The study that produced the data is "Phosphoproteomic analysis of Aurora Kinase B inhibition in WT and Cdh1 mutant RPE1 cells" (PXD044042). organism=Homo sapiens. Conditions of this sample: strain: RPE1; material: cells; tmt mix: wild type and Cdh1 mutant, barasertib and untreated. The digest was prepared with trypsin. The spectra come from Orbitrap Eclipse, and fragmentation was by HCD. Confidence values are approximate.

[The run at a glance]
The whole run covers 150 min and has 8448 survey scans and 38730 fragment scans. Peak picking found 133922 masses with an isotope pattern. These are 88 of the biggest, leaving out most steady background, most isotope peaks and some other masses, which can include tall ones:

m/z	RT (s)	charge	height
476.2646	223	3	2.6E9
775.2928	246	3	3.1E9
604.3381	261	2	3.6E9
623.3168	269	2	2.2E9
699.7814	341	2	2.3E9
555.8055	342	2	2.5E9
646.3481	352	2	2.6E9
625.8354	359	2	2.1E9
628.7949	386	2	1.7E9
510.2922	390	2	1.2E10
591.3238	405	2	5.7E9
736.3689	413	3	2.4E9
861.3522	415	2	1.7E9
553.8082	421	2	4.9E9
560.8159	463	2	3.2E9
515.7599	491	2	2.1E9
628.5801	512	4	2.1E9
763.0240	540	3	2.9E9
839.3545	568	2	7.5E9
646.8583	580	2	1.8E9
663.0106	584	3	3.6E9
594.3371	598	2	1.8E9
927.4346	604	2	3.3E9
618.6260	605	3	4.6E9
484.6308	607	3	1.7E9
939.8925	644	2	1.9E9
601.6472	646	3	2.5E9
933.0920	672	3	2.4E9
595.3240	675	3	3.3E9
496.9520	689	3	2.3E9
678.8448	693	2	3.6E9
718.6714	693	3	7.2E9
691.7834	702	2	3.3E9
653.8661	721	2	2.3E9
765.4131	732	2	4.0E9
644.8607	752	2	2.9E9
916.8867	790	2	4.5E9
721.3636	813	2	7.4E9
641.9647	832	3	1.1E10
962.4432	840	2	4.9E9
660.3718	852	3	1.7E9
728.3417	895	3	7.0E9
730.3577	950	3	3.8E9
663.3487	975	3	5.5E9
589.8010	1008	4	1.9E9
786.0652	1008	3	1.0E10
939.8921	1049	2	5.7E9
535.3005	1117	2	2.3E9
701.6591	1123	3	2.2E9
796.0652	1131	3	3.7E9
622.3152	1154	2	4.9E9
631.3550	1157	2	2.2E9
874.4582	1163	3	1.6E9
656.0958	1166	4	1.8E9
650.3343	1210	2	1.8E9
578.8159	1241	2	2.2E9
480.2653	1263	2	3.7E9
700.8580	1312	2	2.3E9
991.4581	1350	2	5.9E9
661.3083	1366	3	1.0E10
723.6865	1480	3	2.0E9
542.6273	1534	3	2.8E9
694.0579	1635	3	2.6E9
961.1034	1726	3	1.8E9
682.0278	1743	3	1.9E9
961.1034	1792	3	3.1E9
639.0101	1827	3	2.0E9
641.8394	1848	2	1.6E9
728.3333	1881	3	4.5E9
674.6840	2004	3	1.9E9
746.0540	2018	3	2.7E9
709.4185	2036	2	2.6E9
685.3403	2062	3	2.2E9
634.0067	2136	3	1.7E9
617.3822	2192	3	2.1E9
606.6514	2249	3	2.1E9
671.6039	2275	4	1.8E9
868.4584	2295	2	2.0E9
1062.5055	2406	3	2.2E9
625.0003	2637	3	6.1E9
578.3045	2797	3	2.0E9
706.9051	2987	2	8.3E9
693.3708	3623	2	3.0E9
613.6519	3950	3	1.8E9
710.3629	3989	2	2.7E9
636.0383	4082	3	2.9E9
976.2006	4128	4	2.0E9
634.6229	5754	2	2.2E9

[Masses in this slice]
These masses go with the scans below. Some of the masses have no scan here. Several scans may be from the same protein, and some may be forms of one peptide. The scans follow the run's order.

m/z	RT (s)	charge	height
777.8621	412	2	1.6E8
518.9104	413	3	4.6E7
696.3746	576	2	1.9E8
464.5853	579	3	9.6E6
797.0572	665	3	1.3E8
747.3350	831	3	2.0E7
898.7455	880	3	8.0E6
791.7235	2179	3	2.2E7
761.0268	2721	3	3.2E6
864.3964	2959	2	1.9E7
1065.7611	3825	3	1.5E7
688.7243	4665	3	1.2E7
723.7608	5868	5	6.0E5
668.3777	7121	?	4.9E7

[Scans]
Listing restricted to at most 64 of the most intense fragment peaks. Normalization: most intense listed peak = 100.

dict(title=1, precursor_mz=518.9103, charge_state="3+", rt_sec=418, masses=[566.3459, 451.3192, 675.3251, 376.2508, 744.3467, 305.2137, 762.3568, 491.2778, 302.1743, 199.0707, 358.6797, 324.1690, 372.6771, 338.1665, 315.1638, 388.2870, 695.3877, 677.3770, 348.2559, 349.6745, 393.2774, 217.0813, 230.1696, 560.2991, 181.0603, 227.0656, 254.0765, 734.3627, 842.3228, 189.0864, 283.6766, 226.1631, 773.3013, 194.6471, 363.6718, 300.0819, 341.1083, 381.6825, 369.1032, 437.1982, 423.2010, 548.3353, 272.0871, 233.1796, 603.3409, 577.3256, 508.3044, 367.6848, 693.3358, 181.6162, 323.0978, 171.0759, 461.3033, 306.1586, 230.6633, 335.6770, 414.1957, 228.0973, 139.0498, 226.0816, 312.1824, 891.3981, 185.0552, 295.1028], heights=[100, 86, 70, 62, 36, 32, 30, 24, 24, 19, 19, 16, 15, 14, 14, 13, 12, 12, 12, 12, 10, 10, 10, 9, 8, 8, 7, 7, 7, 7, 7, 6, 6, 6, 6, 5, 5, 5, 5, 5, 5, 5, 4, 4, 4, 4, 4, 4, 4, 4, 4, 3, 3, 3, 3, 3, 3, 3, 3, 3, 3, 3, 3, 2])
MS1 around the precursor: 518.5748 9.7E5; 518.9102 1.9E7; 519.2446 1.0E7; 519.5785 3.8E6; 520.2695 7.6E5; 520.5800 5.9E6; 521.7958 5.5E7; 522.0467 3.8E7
Assigned peaks: 189.0864 (SE-CO internal) | 199.0707 (SE-H2O internal) | 217.0813 (SE internal) | 226.1631 (y1^2) | 283.6766 (y2^2) | 305.2137 (tag ion) | 348.2559 (a1) | 376.2508 (b1) | 451.3192 (y1) | 491.2778 (b2) | 548.3353 (y2-H2O) | 560.2991 (b3-H3PO4) | 566.3459 (y2) | 675.3251 (b4-H3PO4) | 677.3770 (y3-H2O) | 695.3877 (y3) | 762.3568 (b5-H3PO4) | 773.3013 (b4) | 842.3228 (b5-H2O) | 891.3981 (b6-H3PO4)
Best match: [+304.2071]-ADS[+79.9663]DSEDK[+304.2071]
Confidence: secure, 99%
Source protein: Chromobox protein homolog 1 (CBX1, P83916)

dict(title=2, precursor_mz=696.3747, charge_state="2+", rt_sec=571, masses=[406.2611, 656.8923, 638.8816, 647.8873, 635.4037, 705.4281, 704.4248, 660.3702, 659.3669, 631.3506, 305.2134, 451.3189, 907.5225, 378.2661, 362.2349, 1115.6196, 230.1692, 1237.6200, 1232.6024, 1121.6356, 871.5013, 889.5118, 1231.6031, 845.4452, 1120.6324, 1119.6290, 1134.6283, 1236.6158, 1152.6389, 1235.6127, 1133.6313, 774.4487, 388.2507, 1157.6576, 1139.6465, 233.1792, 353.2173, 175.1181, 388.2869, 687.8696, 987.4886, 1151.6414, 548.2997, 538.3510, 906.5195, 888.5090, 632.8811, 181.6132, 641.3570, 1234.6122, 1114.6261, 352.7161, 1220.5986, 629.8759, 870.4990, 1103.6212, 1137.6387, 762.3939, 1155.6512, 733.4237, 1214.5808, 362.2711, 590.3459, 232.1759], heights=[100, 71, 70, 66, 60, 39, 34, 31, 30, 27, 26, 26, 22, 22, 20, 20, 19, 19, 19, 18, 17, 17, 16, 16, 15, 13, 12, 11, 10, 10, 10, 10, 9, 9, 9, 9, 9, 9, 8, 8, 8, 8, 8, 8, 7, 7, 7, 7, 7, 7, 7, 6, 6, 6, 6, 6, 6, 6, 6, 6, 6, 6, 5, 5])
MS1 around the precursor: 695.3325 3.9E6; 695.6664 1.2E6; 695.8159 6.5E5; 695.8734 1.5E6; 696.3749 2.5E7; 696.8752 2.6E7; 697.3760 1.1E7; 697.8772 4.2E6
Assigned peaks: 305.2134 (tag ion) | 352.7161 (y4-H3PO4^2) | 378.2661 (a1) | 406.2611 (b1) | 451.3189 (y1) | 538.3510 (y2) | 590.3459 (b3) | 635.4037 (y3) | 659.3669 (b4-H3PO4) | 704.4248 (y4-H3PO4) | 888.5090 (y6-H3PO4)
Best match: [+304.2071]-TPSS[+79.9663]PSK[+304.2071]
Confidence: secure, 98%
Source protein: Transforming acidic coiled-coil-containing protein 2 (TACC2, O95359)

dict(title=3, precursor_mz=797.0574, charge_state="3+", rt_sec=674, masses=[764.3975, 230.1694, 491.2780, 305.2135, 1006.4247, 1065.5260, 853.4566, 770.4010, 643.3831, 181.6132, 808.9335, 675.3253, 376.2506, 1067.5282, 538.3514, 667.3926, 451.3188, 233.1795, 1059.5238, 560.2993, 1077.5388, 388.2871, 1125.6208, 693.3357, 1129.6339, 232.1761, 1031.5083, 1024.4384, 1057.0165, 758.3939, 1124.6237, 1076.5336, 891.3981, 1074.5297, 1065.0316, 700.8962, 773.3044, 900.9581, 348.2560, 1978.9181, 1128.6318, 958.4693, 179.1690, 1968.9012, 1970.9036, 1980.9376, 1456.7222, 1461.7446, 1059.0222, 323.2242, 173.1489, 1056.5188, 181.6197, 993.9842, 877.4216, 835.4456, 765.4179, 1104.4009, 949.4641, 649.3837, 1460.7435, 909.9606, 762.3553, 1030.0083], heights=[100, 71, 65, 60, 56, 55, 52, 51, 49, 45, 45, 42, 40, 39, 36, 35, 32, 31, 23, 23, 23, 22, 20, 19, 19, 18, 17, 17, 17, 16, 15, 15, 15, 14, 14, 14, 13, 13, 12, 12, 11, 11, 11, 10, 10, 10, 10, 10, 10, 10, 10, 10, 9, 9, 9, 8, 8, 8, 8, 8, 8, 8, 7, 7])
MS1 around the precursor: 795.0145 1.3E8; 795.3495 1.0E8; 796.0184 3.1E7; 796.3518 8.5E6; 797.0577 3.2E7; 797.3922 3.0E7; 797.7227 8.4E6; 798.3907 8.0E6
Relative to scan 1, the neutral mass is about 834.44 Da heavier. The peaks in common include that scan's b1, b2, b4 and y1. Shifted by that mass, divided by the ion's charge: scan 1's y1^2 to 643.3831 (y6^2 here), y2^2 to 700.8962 (y7^2 here).
Assigned peaks: 305.2135 (tag ion) | 348.2560 (a1) | 376.2506 (b1) | 451.3188 (y1) | 491.2780 (b2) | 538.3514 (y2) | 560.2993 (b3-H3PO4) | 643.3831 (y6^2) | 649.3837 (y3-H2O) | 667.3926 (y3) | 675.3253 (b4-H3PO4) | 700.8962 (y7^2) | 762.3553 (b5-H3PO4) | 764.3975 (prec-H3PO4^3) | 765.4179 (y8^2) | 773.3044 (b4) | 808.9335 (y9^2) | 835.4456 (y5-H2O) | 853.4566 (y5) | 877.4216 (b11-H3PO4^2) | 891.3981 (b6-H3PO4) | 900.9581 (y11-H3PO4^2) | 958.4693 (y12-H3PO4^2) | 1006.4247 (b7-H3PO4) | 1104.4009 (b7)
Best match: [+304.2071]-ADS[+79.9663]DSEDK[+304.2071]GEESK[+304.2071]
Confidence: probable, 95%
Source protein: Chromobox protein homolog 1 (CBX1, P83916)

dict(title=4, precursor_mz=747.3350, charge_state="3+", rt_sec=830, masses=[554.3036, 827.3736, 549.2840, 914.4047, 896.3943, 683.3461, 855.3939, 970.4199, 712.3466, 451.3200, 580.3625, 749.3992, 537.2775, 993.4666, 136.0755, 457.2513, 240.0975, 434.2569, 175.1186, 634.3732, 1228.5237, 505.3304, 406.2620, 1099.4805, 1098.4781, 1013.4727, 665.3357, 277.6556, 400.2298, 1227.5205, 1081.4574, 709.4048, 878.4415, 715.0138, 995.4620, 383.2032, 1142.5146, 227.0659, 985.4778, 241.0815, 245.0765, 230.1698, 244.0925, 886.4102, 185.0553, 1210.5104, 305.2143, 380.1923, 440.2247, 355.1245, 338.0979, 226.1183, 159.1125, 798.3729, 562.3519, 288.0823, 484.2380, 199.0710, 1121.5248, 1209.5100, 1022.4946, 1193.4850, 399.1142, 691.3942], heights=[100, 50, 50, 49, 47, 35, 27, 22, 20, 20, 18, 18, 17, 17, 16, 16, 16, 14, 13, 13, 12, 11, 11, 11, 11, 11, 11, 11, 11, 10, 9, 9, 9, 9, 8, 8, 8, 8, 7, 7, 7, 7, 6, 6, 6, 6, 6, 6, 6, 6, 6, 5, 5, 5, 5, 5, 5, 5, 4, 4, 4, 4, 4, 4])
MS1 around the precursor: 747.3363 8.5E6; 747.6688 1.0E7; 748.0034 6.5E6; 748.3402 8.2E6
Assigned peaks: 136.0755 (imm(Y)) | 175.1186 (y1) | 226.1183 (PQ internal) | 227.0659 (DE-H2O internal) | 244.0925 (QD internal) | 245.0765 (DE internal) | 277.6556 (y5^2) | 288.0823 (DGD internal) | 305.2143 (tag ion) | 380.1923 (PGPQ internal) | 383.2032 (y3-NH3) | 400.2298 (y3) | 406.2620 (a1) | 434.2569 (b1) | 440.2247 (y4-NH3) | 457.2513 (y4) | 537.2775 (y5-NH3) | 549.2840 (b2) | 554.3036 (y5) | 665.3357 (y6-H2O) | 683.3461 (y6) | 712.3466 (b3) | 798.3729 (y7) | 827.3736 (b4) | 855.3939 (y8) | 886.4102 (a5) | 896.3943 (b5-H2O) | 914.4047 (b5) | 970.4199 (y9) | 985.4778 (a6) | 995.4620 (b6-H2O) | 1013.4727 (b6) | 1081.4574 (y10-NH3) | 1098.4781 (y10) | 1099.4805 (y10 iso1) | 1142.5146 (b7) | 1209.5100 (y11-H2O) | 1227.5205 (y11) | 1228.5237 (y11 iso1)
Best match: [+304.2071]-EDYDSVEQDGDEPGPQR
Confidence: secure, 99%
Source protein: RNA-binding protein 8A (RBM8A, Q9Y5S9)

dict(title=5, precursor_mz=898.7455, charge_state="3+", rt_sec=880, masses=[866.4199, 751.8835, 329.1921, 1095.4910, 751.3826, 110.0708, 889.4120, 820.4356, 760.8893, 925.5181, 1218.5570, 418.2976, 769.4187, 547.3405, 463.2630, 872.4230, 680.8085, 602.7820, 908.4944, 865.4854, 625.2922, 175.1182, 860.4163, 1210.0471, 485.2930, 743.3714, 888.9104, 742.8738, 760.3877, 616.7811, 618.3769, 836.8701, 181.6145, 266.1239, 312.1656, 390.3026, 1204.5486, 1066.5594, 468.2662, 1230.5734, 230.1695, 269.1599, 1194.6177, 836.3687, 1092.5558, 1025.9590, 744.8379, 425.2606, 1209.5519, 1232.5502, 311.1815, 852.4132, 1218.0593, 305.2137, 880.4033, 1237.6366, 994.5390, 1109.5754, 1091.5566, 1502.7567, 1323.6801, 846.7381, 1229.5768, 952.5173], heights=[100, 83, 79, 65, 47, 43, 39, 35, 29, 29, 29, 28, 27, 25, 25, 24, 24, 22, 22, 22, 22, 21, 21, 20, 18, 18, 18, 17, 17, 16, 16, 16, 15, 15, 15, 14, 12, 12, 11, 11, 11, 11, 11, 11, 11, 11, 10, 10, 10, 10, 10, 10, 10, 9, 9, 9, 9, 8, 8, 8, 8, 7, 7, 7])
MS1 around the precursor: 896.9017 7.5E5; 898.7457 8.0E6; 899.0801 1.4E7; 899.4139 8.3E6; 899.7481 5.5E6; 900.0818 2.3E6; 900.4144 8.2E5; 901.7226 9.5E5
Assigned peaks: 110.0708 (imm(H)) | 175.1182 (y1) | 266.1239 (HQ internal) | 305.2137 (tag ion) | 311.1815 (y3-H2O) | 312.1656 (y3-NH3) | 329.1921 (y3) | 390.3026 (a1) | 418.2976 (b1) | 463.2630 (y8^2) | 468.2662 (y4-NH3) | 485.2930 (y4) | 547.3405 (b2) | 616.7811 (b8^2) | 618.3769 (b3) | 680.8085 (b9^2) | 744.8379 (b10^2) | 751.3826 (y13-H3PO4^2) | 751.8835 (y13-H3PO4^2 iso1) | 820.4356 (b5) | 836.3687 (b12-H3PO4^2) | 836.8701 (b12-H3PO4^2 iso1) | 888.9104 (y15-H3PO4^2) | 908.4944 (y8-NH3) | 925.5181 (y8) | 994.5390 (y9-H3PO4) | 1095.4910 (b7) | 1204.5486 (a8) | 1232.5502 (b8)
Best match: [+304.2071]-LEASDC[+57.0215]DHQQNS[+79.9663]PTLERPGR
Confidence: secure, 99%
Source protein: Nicotinamide/nicotinic acid mononucleotide adenylyltransferase 1 (NMNAT1, Q9HAN9)

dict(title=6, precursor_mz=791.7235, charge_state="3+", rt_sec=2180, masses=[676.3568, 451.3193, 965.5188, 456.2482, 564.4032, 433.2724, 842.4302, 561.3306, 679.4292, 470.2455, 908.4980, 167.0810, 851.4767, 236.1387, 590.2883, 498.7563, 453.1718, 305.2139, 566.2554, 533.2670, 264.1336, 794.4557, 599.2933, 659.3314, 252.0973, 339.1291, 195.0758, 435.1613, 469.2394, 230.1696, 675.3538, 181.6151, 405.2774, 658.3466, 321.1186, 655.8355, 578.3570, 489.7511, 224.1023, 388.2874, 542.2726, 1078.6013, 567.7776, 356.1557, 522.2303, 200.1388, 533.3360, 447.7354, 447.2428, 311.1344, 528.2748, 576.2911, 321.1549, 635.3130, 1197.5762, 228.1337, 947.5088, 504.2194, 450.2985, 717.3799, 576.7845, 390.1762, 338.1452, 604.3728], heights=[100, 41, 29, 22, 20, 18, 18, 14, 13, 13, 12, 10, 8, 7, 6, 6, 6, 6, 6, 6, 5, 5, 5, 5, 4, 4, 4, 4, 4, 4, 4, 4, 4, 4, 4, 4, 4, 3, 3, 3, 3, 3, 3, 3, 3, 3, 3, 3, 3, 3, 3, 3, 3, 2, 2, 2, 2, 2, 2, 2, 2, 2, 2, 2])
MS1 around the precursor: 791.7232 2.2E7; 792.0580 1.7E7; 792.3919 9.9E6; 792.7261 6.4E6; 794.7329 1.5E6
Assigned peaks: 200.1388 (NL-CO internal) | 228.1337 (NL internal) | 305.2139 (tag ion) | 356.1557 (PGSN internal) | 405.2774 (a1) | 433.2724 (b1) | 451.3193 (y1) | 469.2394 (PGSNL internal) | 533.3360 (a2) | 561.3306 (b2) | 564.4032 (y2) | 658.3466 (b3-H2O) | 659.3314 (b3-NH3) | 676.3568 (b3) | 679.4292 (y3) | 717.3799 (y12^2) | 794.4557 (y4) | 842.4302 (b5-H3PO4) | 851.4767 (y5) | 908.4980 (y6) | 947.5088 (y7-H2O) | 965.5188 (y7) | 1078.6013 (y8) | 1197.5762 (b9-H3PO4)
Best match: [+304.2071]-QQDPS[+79.9663]PGSNLGGGDDLK[+304.2071]
Confidence: secure, 99%
Source protein: Isoform 2 of Core-binding factor subunit beta (CBFB, Q13951-2)

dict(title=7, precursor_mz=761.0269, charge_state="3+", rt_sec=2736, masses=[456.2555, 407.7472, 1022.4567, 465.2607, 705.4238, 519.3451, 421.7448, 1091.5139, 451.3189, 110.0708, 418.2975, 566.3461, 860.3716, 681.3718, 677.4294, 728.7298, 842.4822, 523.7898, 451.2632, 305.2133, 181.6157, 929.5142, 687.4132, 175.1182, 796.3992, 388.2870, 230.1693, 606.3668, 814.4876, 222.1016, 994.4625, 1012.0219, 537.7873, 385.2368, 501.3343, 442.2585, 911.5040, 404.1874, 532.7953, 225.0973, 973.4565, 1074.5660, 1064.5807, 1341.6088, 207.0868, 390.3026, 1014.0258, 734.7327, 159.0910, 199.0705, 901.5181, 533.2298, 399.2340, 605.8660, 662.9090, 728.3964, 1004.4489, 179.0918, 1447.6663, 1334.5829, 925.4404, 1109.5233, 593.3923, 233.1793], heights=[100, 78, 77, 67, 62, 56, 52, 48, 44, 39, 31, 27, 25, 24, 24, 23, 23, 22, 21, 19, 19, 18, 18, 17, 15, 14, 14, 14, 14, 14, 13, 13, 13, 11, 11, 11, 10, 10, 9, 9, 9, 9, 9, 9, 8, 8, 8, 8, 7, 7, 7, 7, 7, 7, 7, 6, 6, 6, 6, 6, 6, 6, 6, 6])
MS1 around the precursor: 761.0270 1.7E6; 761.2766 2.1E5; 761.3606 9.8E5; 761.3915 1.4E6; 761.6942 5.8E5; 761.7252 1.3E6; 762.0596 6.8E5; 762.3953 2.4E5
Assigned peaks: 110.0708 (imm(H)) | 159.0910 (imm(W)) | 207.0868 (HS-H2O internal) | 225.0973 (HS internal) | 305.2133 (tag ion) | 390.3026 (a1) | 418.2975 (b1) | 421.7448 (b4^2) | 451.3189 (y1) | 456.2555 (b5-H2O^2) | 465.2607 (b5^2) | 501.3343 (b2-H2O) | 519.3451 (b2) | 537.7873 (b6-H2O^2) | 566.3461 (y2) | 677.4294 (a3) | 681.3718 (y3) | 687.4132 (b3-H2O) | 705.4238 (b3) | 796.3992 (y4) | 814.4876 (a4) | 842.4822 (b4) | 901.5181 (a5) | 911.5040 (b5-H2O) | 925.4404 (y5) | 929.5142 (b5) | 994.4625 (y6-H3PO4) | 1074.5660 (b6-H2O) | 1091.5139 (y7-H3PO4) | 1341.6088 (y9-H3PO4)
Best match: [+304.2071]-LTWHSYPS[+79.9663]EDDDK[+304.2071]
Confidence: favoured, 70%
Runners-up: [+304.2071]-LTWHS[+79.9663]YPSEDDDK[+304.2071], outside chance, 25%
The fragments leave the site open.
Source protein: Chromobox protein homolog 1 (CBX1, P83916)

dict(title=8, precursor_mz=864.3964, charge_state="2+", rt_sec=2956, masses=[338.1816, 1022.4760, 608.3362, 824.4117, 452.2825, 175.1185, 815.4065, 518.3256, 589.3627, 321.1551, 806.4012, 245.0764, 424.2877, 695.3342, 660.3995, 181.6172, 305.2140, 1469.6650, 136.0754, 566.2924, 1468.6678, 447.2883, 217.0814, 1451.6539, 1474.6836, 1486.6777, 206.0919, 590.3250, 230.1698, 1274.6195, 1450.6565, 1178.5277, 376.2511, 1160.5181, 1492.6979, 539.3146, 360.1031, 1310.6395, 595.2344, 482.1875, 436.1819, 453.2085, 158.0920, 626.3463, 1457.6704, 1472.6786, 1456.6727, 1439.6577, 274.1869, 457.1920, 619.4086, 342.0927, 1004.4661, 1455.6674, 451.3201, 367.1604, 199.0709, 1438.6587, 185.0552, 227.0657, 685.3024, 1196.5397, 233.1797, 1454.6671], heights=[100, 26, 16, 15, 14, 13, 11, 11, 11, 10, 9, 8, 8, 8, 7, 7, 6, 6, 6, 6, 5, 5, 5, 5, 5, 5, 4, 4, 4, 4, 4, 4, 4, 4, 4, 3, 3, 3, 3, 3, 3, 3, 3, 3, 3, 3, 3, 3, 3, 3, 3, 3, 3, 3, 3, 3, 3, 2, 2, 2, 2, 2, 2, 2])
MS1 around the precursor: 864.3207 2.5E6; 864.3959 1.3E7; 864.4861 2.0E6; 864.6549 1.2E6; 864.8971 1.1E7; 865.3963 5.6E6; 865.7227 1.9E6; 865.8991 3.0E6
Assigned peaks: 136.0754 (imm(Y)) | 158.0920 (y1-NH3) | 175.1185 (y1) | 305.2140 (tag ion) | 321.1551 (y2-NH3) | 338.1816 (y2) | 424.2877 (a1) | 436.1819 (y3-NH3) | 452.2825 (b1) | 453.2085 (y3) | 457.1920 (PTEE internal) | 539.3146 (b2) | 566.2924 (y4) | 608.3362 (b3-H3PO4) | 685.3024 (PTEELD internal) | 695.3342 (y5) | 815.4065 (prec-H3PO4^2) | 1004.4661 (y8-H2O) | 1022.4760 (y8) | 1178.5277 (y10-H3PO4)
Best match: [+304.2071]-FSS[+79.9663]PTEELDYR
Confidence: secure, 98%
Source protein: Transforming acidic coiled-coil-containing protein 2 (TACC2, O95359)

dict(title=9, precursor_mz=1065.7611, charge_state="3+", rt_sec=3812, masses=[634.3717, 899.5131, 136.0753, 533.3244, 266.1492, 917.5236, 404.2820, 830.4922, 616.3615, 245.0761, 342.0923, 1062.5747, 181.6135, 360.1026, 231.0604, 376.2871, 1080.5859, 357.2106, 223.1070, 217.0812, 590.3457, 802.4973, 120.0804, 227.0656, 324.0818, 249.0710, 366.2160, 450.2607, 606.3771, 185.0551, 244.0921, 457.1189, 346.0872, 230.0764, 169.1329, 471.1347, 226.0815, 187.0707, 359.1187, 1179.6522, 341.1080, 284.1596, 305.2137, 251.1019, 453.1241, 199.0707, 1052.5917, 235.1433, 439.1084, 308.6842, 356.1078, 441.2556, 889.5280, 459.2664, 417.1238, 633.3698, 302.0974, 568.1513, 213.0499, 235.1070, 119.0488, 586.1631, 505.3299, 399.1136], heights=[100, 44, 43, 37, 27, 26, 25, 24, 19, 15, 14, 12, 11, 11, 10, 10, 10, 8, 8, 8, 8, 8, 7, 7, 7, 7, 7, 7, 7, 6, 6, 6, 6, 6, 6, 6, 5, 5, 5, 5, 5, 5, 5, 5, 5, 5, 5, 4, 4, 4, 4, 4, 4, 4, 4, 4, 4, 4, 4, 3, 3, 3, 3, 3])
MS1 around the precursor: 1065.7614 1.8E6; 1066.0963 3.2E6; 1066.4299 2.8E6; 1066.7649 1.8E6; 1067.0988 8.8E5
Assigned peaks: 120.0804 (imm(F)) | 136.0753 (imm(Y)) | 187.0707 (GE internal) | 217.0812 (ED-CO internal) | 223.1070 (SY-CO internal) | 226.0815 (NE-H2O internal) | 227.0656 (ED-H2O internal) | 230.0764 (ND internal) | 231.0604 (y2-H2O) | 244.0921 (NE internal) | 245.0761 (ED internal) | 249.0710 (y2) | 251.1019 (SY internal) | 266.1492 (PVS-H2O internal) | 284.1596 (PVS internal) | 302.0974 (GED internal) | 305.2137 (tag ion) | 341.1080 (END-H2O internal) | 346.0872 (DDD internal) | 359.1187 (END internal) | 360.1026 (y3-H2O) | 376.2871 (a1) | 404.2820 (b1) | 417.1238 (GEDD internal) | 505.3299 (a2) | 533.3244 (b2) | 606.3771 (a3) | 616.3615 (b3-H2O) | 634.3717 (b3) | 802.4973 (a5) | 830.4922 (b5) | 889.5280 (a6) | 899.5131 (b6-H2O) | 917.5236 (b6) | 1052.5917 (a7) | 1062.5747 (b7-H2O) | 1080.5859 (b7) | 1179.6522 (b8)
Best match: [+304.2071]-VETPVSYVGEDDEEDDDFNENDEDD
Confidence: probable, 90%
Source protein: Transcription factor Dp-1 (TFDP1, Q14186)

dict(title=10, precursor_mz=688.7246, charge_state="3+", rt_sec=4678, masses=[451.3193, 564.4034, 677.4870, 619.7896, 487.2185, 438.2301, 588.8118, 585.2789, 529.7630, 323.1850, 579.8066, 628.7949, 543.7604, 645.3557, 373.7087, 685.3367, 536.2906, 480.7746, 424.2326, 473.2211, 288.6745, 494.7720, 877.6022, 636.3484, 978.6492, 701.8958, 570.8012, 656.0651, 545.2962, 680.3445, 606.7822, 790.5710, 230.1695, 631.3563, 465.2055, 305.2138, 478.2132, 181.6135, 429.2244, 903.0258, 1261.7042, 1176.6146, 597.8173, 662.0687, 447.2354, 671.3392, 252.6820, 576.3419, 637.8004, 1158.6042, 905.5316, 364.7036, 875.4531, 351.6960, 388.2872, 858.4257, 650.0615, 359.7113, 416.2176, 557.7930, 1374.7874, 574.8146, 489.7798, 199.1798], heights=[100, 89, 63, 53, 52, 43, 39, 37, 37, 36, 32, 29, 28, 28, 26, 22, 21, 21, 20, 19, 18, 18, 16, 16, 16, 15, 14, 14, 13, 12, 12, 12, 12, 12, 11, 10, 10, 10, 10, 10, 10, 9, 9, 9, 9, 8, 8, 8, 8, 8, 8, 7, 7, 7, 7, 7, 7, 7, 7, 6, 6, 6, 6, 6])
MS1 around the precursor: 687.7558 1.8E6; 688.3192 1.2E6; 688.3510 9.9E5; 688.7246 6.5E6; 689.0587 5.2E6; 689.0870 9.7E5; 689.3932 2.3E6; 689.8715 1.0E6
Assigned peaks: 288.6745 (b2^2) | 305.2138 (tag ion) | 323.1850 (b3-H3PO4^2) | 373.7087 (b4-H3PO4^2) | 438.2301 (b5-H3PO4^2) | 451.3193 (y1) | 478.2132 (b5-H2O^2) | 487.2185 (b5^2) | 494.7720 (b6-H3PO4^2) | 543.7604 (b6^2) | 545.2962 (b7-H3PO4^2) | 564.4034 (y2) | 576.3419 (b2) | 585.2789 (b7-H2O^2) | 588.8118 (b8-H3PO4^2) | 628.7949 (b8-H2O^2) | 637.8004 (b8^2) | 656.0651 (prec-H3PO4^3) | 677.4870 (y3) | 685.3367 (b9-H2O^2) | 701.8958 (b10-H3PO4^2) | 790.5710 (y4) | 875.4531 (b5-H3PO4) | 877.6022 (y5) | 978.6492 (y6) | 1176.6146 (b8-H3PO4)
Best match: [+304.2071]-RDS[+79.9663]TEITSILLK[+304.2071]
Confidence: probable, 90%
Runners-up: [+304.2071]-RDST[+79.9663]EITSILLK[+304.2071], outside chance, 5%
The fragments leave the site open.
Source protein: E3 ubiquitin-protein ligase HACE1 (HACE1, Q8IYU2)

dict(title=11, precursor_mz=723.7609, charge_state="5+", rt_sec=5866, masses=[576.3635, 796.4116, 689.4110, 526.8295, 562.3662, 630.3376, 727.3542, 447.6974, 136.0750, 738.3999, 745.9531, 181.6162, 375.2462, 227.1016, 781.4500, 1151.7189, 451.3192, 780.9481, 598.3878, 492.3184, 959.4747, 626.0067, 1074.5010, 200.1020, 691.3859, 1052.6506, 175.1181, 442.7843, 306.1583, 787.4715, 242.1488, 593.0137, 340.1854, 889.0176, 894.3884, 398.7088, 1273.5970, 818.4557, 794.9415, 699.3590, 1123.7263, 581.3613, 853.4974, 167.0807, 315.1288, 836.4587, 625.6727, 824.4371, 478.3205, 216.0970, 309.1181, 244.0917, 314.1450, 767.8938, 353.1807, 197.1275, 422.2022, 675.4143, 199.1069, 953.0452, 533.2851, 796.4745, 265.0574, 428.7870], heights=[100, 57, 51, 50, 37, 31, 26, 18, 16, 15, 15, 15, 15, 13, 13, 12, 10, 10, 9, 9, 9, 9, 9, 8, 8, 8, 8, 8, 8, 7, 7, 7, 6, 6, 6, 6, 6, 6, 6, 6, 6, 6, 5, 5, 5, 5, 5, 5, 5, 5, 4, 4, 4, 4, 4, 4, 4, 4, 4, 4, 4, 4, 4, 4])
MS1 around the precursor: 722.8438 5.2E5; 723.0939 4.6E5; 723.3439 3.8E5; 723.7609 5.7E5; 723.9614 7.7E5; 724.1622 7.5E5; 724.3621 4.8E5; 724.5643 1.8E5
Assigned peaks: 136.0750 (imm(Y)) | 175.1181 (y1) | 197.1275 (PV internal) | 199.1069 (PE-CO internal) | 200.1020 (AQ internal) | 216.0970 (TN internal) | 227.1016 (PE internal) | 242.1488 (QL internal) | 244.0917 (QD internal) | 265.0574 (PS[+79.9663] internal) | 306.1583 (y2) | 314.1450 (NAQ internal) | 315.1288 (AQD internal) | 340.1854 (PEL internal) | 398.7088 (y7-H3PO4^2) | 442.7843 (b6^2) | 447.6974 (y7^2) | 492.3184 (b7^2) | 526.8295 (b8-H3PO4^2) | 533.2851 (y4) | 576.3635 (b9-H3PO4^2) | 630.3376 (y5) | 689.4110 (b11-H3PO4^2) | 699.3590 (y6-H3PO4) | 738.3999 (b11^2) | 745.9531 (b12-H3PO4^2) | 794.9415 (b12^2) | 796.4116 (y7-H3PO4) | 796.4745 (b13-H3PO4^2) | 836.4587 (b13-H2O^2) | 853.4974 (b14-H3PO4^2) | 889.0176 (b15-H3PO4^2) | 894.3884 (y7) | 953.0452 (b16-H3PO4^2) | 959.4747 (y8-H3PO4) | 1052.6506 (b8-H3PO4) | 1074.5010 (y9-H3PO4) | 1151.7189 (b9-H3PO4) | 1273.5970 (y11-H3PO4)
Best match: [+304.2071]-RPVVGAVS[+79.9663]VPELTNAQLQAQDYPS[+79.9663]PNIMR
Confidence: secure, 99%
Source protein: Tyrosine-protein phosphatase non-receptor type 21 (PTPN21, Q16825)

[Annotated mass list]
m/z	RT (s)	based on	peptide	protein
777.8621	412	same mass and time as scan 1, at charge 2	[+304.2071]-ADS[+79.9663]DSEDK[+304.2071]	CBX1
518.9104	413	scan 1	[+304.2071]-ADS[+79.9663]DSEDK[+304.2071]	CBX1
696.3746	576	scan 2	[+304.2071]-TPSS[+79.9663]PSK[+304.2071]	TACC2
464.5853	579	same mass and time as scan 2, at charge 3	[+304.2071]-TPSS[+79.9663]PSK[+304.2071]	TACC2
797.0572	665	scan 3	[+304.2071]-ADS[+79.9663]DSEDK[+304.2071]GEESK[+304.2071]	CBX1
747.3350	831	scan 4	[+304.2071]-EDYDSVEQDGDEPGPQR	RBM8A
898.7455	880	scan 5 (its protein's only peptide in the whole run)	[+304.2071]-LEASDC[+57.0215]DHQQNS[+79.9663]PTLERPGR	NMNAT1 (rests on one peptide)
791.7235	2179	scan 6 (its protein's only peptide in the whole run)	[+304.2071]-QQDPS[+79.9663]PGSNLGGGDDLK[+304.2071]	CBFB (rests on one peptide)
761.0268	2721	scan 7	[+304.2071]-LTWHSYPS[+79.9663]EDDDK[+304.2071] (site uncertain)	CBX1
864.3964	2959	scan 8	[+304.2071]-FSS[+79.9663]PTEELDYR	TACC2
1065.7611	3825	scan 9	[+304.2071]-VETPVSYVGEDDEEDDDFNENDEDD	TFDP1
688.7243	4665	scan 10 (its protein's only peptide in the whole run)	[+304.2071]-RDS[+79.9663]TEITSILLK[+304.2071] (site uncertain)	HACE1 (rests on one peptide)
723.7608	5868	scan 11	[+304.2071]-RPVVGAVS[+79.9663]VPELTNAQLQAQDYPS[+79.9663]PNIMR	PTPN21
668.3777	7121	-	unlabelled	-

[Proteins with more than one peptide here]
- Scans 1, 3 and 7: 3 peptides of Chromobox protein homolog 1 (CBX1, P83916). These scans cover residues 87-99 and 168-180 of its 185 residues.
- Scans 2 and 8: 2 peptides of Transforming acidic coiled-coil-containing protein 2 (TACC2, O95359). These scans cover residues 2387-2393 and 2510-2520 of its 2948 residues.